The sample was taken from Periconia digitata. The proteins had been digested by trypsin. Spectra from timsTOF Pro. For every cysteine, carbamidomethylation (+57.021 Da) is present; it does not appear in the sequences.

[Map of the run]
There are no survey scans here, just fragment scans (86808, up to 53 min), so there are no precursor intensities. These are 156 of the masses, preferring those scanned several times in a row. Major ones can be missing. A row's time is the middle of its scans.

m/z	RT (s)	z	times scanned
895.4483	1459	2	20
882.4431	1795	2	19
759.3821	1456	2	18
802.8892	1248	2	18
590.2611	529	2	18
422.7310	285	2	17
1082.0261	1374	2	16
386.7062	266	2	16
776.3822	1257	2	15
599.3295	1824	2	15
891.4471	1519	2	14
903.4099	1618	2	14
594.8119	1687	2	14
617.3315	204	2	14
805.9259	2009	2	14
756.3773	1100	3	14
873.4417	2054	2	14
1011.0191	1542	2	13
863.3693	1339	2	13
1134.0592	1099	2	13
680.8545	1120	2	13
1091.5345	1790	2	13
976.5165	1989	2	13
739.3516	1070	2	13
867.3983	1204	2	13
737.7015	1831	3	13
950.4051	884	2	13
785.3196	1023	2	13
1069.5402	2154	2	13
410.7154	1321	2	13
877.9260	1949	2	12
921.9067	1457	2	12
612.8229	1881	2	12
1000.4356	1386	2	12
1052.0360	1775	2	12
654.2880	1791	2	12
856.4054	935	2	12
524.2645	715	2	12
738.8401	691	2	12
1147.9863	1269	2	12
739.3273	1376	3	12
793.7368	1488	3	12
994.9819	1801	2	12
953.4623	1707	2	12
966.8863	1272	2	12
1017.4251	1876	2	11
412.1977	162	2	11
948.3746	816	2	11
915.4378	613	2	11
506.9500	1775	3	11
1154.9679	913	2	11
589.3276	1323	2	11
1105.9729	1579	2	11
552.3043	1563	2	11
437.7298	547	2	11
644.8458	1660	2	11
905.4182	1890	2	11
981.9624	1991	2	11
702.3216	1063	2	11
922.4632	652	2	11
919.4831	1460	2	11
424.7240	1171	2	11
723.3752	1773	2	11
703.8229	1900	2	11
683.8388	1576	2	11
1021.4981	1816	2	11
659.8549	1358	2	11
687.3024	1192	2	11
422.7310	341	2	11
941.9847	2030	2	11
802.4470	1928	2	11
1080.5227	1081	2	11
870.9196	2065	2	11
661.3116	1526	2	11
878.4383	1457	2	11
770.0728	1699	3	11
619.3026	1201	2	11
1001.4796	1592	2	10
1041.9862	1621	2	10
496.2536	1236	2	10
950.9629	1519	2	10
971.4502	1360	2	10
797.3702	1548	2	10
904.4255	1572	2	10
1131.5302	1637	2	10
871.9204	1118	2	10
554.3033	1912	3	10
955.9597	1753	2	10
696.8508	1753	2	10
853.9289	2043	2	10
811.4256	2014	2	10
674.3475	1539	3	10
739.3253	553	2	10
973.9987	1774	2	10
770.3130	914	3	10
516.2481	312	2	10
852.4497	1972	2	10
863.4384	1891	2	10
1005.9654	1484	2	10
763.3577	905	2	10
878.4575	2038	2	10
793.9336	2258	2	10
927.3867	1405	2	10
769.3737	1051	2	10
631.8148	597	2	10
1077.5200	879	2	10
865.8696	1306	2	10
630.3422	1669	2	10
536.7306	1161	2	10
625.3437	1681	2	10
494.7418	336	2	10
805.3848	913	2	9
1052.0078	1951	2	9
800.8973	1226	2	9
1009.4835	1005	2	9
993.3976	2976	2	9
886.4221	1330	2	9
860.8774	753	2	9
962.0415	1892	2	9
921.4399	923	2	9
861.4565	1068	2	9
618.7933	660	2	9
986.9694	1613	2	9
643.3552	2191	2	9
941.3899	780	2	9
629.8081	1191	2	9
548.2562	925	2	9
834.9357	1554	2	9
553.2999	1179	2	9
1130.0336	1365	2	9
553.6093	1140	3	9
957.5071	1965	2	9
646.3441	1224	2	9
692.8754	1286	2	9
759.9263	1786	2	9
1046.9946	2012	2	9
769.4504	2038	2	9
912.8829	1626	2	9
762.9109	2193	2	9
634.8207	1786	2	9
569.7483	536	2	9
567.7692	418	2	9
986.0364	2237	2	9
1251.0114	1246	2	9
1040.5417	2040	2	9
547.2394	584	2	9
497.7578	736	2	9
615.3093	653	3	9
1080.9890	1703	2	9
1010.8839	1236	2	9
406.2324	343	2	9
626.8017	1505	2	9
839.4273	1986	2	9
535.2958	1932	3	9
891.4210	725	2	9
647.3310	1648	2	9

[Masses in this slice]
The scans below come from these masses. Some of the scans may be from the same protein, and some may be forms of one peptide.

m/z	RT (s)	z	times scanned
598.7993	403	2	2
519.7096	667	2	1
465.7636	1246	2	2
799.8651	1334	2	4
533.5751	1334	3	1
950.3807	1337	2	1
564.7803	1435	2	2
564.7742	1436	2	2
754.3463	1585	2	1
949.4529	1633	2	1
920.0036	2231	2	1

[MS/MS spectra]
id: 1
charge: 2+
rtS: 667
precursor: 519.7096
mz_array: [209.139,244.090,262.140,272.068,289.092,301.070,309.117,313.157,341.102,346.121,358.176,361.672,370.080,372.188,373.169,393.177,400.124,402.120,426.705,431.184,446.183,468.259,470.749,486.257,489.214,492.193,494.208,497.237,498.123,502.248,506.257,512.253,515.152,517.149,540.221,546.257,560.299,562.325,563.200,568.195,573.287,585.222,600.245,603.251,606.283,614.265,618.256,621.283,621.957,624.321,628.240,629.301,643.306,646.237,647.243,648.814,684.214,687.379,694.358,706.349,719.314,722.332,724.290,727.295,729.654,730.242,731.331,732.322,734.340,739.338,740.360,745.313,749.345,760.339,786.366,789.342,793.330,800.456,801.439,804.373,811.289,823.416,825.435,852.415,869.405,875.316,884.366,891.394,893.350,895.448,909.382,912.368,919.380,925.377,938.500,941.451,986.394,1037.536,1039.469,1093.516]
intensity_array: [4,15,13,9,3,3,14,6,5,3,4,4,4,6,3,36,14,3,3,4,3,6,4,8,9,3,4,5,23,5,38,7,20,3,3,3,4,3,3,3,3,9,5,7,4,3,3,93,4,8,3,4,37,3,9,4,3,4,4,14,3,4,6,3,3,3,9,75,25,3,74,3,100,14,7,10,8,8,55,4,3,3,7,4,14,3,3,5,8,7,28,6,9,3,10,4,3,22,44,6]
Assignment: ECQDLMDK [almost certain]
From: CMP/dCMP-type deaminase domain-containing protein (PDIGIT_LOCUS2198, A0A9W4XQN5)
Peak assignments: 262.140 y2; 272.068 b2-H2O; 393.177 y3; 400.124 b3-H2O; 446.183 y7-H2O++; 506.257 y4; 515.152 b4-H2O; 621.283 y5; 628.240 b5-H2O; 646.237 b5; 731.331 y6-H2O; 732.322 y6-NH3; 749.345 y6; 909.382 y7

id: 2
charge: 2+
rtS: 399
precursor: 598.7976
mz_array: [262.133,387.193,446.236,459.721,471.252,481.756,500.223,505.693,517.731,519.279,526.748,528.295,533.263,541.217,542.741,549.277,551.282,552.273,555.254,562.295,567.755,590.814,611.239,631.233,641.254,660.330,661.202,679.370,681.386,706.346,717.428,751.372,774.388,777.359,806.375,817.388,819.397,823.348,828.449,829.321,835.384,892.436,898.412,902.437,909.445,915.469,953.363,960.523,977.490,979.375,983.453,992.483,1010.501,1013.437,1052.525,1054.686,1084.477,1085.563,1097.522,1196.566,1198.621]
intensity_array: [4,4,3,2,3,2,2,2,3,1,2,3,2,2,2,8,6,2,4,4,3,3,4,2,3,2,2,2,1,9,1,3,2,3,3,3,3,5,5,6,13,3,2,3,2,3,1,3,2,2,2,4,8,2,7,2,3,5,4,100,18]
Assignment: VSEAMKPGYSK [highly likely]
From: O-methyltransferase C-terminal domain-containing protein (PDIGIT_LOCUS7268, A0A9W4UF68)
Peak assignments: 387.193 b4; 500.223 b5-H2O; 533.263 y5-H2O; 549.277 y10++; 551.282 y5; 679.370 y6; 992.483 y9-H2O; 1010.501 y9; 1097.522 y10

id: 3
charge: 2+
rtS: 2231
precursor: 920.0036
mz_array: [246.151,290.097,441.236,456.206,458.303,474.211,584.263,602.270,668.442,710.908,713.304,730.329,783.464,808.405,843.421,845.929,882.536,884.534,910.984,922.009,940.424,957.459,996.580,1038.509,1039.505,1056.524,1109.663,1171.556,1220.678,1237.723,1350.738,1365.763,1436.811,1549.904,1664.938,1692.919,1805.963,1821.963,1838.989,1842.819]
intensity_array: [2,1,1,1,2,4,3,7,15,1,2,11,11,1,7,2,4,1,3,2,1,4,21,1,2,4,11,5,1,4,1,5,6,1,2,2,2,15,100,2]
Assignment: SSDLAQQLNVDPLLVAR [almost certain]
From: O-methyltransferase C-terminal domain-containing protein (PDIGIT_LOCUS7268, A0A9W4UF68)
Peak assignments: 246.151 y2; 290.097 b3; 456.206 b5-H2O; 458.303 y4; 474.211 b5; 584.263 b6-H2O; 602.270 b6; 668.442 y6; 713.304 b7-NH3; 730.329 b7; 783.464 y7; 843.421 b8; 882.536 y8; 910.984 prec-H2O++; 940.424 b9-NH3; 957.459 b9; 996.580 y9; 1038.509 b10-H2O; 1039.505 b10-NH3; 1056.524 b10; 1109.663 y10; 1171.556 b11; 1220.678 y11-NH3; 1237.723 y11; 1365.763 y12; 1436.811 y13; 1549.904 y14; 1664.938 y15; 1838.989 prec

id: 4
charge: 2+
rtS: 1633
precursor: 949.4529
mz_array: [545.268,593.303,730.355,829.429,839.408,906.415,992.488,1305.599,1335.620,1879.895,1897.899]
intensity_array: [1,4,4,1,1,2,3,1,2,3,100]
Assignment: GYQTIDEVYVHPSSFR [highly likely]
From: Cation efflux protein (PDIGIT_LOCUS2067, A0A9W4U4D6)
Peak assignments: 545.268 b5-H2O; 593.303 y5; 730.355 y6; 829.429 y7; 839.408 y14++; 906.415 b8; 992.488 y8; 1305.599 b11; 1335.620 y11; 1897.899 prec

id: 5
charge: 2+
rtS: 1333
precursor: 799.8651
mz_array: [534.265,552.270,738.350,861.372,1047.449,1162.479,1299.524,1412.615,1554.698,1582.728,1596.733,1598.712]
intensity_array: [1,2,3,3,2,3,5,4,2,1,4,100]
Assignment: SVLHDWPDDVCQK [almost certain]
From: O-methyltransferase C-terminal domain-containing protein (PDIGIT_LOCUS7268, A0A9W4UF68)
Peak assignments: 534.265 y4; 552.270 b5; 738.350 b6; 861.372 y7; 1047.449 y8; 1162.479 y9; 1299.524 y10; 1412.615 y11; 1598.712 prec

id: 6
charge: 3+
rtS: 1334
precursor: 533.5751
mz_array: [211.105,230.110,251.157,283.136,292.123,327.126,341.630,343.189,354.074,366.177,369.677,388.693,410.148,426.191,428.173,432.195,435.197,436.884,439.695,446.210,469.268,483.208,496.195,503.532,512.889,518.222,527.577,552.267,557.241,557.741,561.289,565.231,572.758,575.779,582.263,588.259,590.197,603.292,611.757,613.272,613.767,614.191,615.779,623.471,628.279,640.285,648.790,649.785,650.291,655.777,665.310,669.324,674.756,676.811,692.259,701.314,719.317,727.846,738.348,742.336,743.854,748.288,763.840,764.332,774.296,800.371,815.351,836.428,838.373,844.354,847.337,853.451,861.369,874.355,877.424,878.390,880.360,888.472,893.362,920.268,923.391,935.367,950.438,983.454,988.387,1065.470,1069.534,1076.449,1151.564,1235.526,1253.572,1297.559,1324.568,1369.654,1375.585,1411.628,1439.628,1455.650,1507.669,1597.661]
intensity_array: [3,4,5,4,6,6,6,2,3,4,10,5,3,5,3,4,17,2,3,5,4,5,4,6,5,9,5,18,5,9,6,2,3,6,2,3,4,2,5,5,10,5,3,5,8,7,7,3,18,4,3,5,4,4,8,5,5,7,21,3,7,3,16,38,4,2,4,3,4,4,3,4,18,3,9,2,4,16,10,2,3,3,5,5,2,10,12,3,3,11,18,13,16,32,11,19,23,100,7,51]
Same neutral mass as scan 5, at another charge and at about the same time. Shared peaks include scan 5's b5, b6 and y7.
Assignment: SVLHDWPDDVCQK [almost certain]
From: O-methyltransferase C-terminal domain-containing protein (PDIGIT_LOCUS7268, A0A9W4UF68)
Peak assignments: 369.677 b6++; 435.197 y3; 527.577 prec-H2O+++; 552.267 b5; 738.348 b6; 764.332 y6; 844.354 y7-NH3; 861.369 y7; 950.438 b8; 1065.470 b9; 1324.568 b11

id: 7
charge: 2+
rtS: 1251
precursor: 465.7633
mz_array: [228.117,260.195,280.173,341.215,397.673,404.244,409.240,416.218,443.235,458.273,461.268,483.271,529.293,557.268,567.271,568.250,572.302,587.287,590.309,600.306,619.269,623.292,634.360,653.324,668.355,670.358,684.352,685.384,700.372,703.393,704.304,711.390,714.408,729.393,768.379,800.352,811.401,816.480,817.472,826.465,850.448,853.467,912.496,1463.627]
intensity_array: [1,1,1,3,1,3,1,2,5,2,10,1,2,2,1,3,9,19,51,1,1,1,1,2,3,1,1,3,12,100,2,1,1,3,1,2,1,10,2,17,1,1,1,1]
Assignment: NLLEGSGLK [almost certain]
From: O-methyltransferase C-terminal domain-containing protein (PDIGIT_LOCUS7268, A0A9W4UF68)
Peak assignments: 260.195 y2; 341.215 b3; 404.244 y4; 461.268 y5; 572.302 y6-H2O; 590.309 y6; 653.324 b7-H2O; 685.384 y7-H2O; 703.393 y7; 816.480 y8

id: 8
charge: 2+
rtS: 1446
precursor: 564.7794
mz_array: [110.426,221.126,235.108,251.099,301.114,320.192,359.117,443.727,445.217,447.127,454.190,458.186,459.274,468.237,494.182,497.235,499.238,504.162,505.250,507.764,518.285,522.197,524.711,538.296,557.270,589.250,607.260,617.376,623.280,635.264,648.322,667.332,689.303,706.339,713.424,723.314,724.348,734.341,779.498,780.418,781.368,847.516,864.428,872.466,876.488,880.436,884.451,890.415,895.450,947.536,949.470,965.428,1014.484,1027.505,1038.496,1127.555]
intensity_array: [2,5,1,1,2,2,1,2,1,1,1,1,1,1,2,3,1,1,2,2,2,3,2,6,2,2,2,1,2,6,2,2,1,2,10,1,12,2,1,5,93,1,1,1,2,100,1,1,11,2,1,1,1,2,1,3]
Assignment: TFVGGEDYLK [almost certain]
From: CMP/dCMP-type deaminase domain-containing protein (PDIGIT_LOCUS2198, A0A9W4XQN5)
Peak assignments: 221.126 a2; 320.192 a3; 359.117 int(GGED); 505.250 y9-H2O++; 667.332 y5; 706.339 y6-H2O; 724.348 y6; 781.368 y7; 880.436 y8; 1027.505 y9

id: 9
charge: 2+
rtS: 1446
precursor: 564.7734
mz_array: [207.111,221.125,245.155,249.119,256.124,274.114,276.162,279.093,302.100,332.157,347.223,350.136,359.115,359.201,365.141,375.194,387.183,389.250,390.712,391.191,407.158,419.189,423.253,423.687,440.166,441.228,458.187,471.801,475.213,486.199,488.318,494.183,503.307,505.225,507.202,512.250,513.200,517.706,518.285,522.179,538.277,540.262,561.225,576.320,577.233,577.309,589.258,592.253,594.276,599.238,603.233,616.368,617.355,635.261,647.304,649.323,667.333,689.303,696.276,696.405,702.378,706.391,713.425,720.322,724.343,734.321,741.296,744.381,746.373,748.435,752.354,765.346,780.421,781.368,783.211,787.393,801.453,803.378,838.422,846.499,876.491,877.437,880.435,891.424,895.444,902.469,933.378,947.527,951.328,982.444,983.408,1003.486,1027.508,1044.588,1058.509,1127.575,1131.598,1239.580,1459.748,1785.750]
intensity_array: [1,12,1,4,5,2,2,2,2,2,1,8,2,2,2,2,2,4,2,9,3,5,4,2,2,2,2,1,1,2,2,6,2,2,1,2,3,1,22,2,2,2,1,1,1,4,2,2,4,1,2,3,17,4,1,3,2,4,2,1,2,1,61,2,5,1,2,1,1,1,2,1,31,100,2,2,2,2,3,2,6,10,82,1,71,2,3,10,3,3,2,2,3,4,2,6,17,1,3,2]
The same precursor as scan 8 and at about the same time. Shared peaks include scan 8's y5, y6, y7, y8 and y9.
Assignment: TFVGGEDYLK [almost certain]
From: CMP/dCMP-type deaminase domain-containing protein (PDIGIT_LOCUS2198, A0A9W4XQN5)
Peak assignments: 221.125 a2; 249.119 b2; 359.115 int(GGED); 391.191 y7++; 423.253 y3; 538.277 y4; 649.323 y5-H2O; 667.333 y5; 724.343 y6; 781.368 y7; 880.435 y8; 982.444 b9; 1027.508 y9

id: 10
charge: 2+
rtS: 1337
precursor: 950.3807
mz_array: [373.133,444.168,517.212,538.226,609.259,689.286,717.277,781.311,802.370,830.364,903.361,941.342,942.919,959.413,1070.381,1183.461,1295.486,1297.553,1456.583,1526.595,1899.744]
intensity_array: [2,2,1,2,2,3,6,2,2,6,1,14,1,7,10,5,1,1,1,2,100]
Assignment: GDAEACLLECGDACGSSK [highly likely]
From: Cation efflux protein (PDIGIT_LOCUS2067, A0A9W4U4D6)
Peak assignments: 373.133 b4; 444.168 b5; 538.226 y5; 609.259 y6; 689.286 a7; 717.277 b7; 781.311 y8; 802.370 a8; 830.364 b8; 941.342 y9; 959.413 b9; 1070.381 y10; 1183.461 y11; 1456.583 y13; 1899.744 prec

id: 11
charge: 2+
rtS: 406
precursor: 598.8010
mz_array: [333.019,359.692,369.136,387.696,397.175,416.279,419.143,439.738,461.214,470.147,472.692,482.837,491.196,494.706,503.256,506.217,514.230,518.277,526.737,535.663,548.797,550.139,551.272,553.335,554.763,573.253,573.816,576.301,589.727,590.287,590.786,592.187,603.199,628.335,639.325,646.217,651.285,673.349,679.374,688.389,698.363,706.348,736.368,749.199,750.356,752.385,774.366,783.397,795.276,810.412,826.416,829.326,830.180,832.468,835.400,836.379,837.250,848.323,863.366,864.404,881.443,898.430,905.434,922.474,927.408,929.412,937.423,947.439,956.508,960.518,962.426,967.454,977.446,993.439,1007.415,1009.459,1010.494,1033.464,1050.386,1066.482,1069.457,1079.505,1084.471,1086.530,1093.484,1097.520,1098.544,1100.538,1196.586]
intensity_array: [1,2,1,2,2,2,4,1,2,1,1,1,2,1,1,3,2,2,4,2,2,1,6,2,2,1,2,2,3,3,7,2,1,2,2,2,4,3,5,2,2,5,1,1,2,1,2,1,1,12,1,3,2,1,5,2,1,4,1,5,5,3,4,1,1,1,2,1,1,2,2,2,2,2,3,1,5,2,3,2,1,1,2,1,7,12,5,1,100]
Same precursor as scan 2 and at about the same time. The peaks in common include that scan's y5, y6, y9 and y10.
Assignment: VSEAMKPGYSK [almost certain]
From: O-methyltransferase C-terminal domain-containing protein (PDIGIT_LOCUS7268, A0A9W4UF68)
Peak assignments: 551.272 y5; 590.287 prec-NH3++; 679.374 y6; 810.412 y7; 881.443 y8; 1010.494 y9; 1033.464 b10-NH3; 1079.505 y10-H2O; 1097.520 y10; 1196.586 prec

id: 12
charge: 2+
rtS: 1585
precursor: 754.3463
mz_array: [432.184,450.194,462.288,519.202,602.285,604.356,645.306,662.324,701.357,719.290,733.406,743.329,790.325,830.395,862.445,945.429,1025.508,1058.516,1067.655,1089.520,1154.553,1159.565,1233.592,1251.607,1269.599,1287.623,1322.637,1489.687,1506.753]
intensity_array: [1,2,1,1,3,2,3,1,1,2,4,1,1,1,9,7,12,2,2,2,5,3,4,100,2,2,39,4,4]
Assignment: GYQTIDEVYVHPS [highly likely]
From: Cation efflux protein (PDIGIT_LOCUS2067, A0A9W4U4D6)
Peak assignments: 432.184 b4-H2O; 450.194 b4; 602.285 y5; 701.357 y6; 790.325 b7-NH3; 830.395 y7; 945.429 y8; 1058.516 y9; 1159.565 y10; 1269.599 y11-H2O; 1287.623 y11

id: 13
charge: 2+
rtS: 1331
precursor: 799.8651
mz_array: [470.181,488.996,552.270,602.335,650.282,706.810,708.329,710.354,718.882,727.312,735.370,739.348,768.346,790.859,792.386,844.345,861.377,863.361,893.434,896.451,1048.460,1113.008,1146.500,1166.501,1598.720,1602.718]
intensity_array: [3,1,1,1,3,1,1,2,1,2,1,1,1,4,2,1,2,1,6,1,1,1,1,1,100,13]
Assignment: SVLHDWPDDVCQK [more likely than not]
From: O-methyltransferase C-terminal domain-containing protein (PDIGIT_LOCUS7268, A0A9W4UF68), if the peptide is right
Peak assignments: 552.270 b5; 650.282 y10++; 706.810 y11++; 790.859 prec-H2O++; 844.345 y7-NH3; 861.377 y7; 1146.500 b10-H2O; 1598.720 prec

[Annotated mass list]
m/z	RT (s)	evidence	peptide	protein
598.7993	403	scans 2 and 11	VSEAMKPGYSK	O-methyltransferase C-terminal domain-containing protein (A0A9W4UF68)
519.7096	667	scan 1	ECQDLMDK	CMP/dCMP-type deaminase domain-containing protein (A0A9W4XQN5)
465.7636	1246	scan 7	NLLEGSGLK	O-methyltransferase C-terminal domain-containing protein (A0A9W4UF68)
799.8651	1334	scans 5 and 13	SVLHDWPDDVCQK	O-methyltransferase C-terminal domain-containing protein (A0A9W4UF68)
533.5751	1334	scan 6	SVLHDWPDDVCQK	O-methyltransferase C-terminal domain-containing protein (A0A9W4UF68)
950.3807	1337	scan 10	GDAEACLLECGDACGSSK	Cation efflux protein (A0A9W4U4D6)
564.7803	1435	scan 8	TFVGGEDYLK	CMP/dCMP-type deaminase domain-containing protein (A0A9W4XQN5)
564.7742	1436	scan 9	TFVGGEDYLK	CMP/dCMP-type deaminase domain-containing protein (A0A9W4XQN5)
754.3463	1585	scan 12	GYQTIDEVYVHPS	Cation efflux protein (A0A9W4U4D6)
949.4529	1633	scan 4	GYQTIDEVYVHPSSFR	Cation efflux protein (A0A9W4U4D6)
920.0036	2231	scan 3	SSDLAQQLNVDPLLVAR	O-methyltransferase C-terminal domain-containing protein (A0A9W4UF68)

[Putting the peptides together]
- Scans 1, 8 and 9: 2 peptides of CMP/dCMP-type deaminase domain-containing protein (PDIGIT_LOCUS2198, A0A9W4XQN5). These scans cover residues 62-71 and 84-91 of its 116 residues.
- Scans 2, 3, 5, 6, 7 and 11: 4 peptides of O-methyltransferase C-terminal domain-containing protein (PDIGIT_LOCUS7268, A0A9W4UF68). These scans cover residues 95-111, 312-324, 329-339 and 379-387 of its 407 residues. Scan 13 may belong here too.
- Scans 4, 10 and 12: 3 peptides of Cation efflux protein (PDIGIT_LOCUS2067, A0A9W4U4D6). These scans cover residues 220-235 and 497-514 of its 528 residues.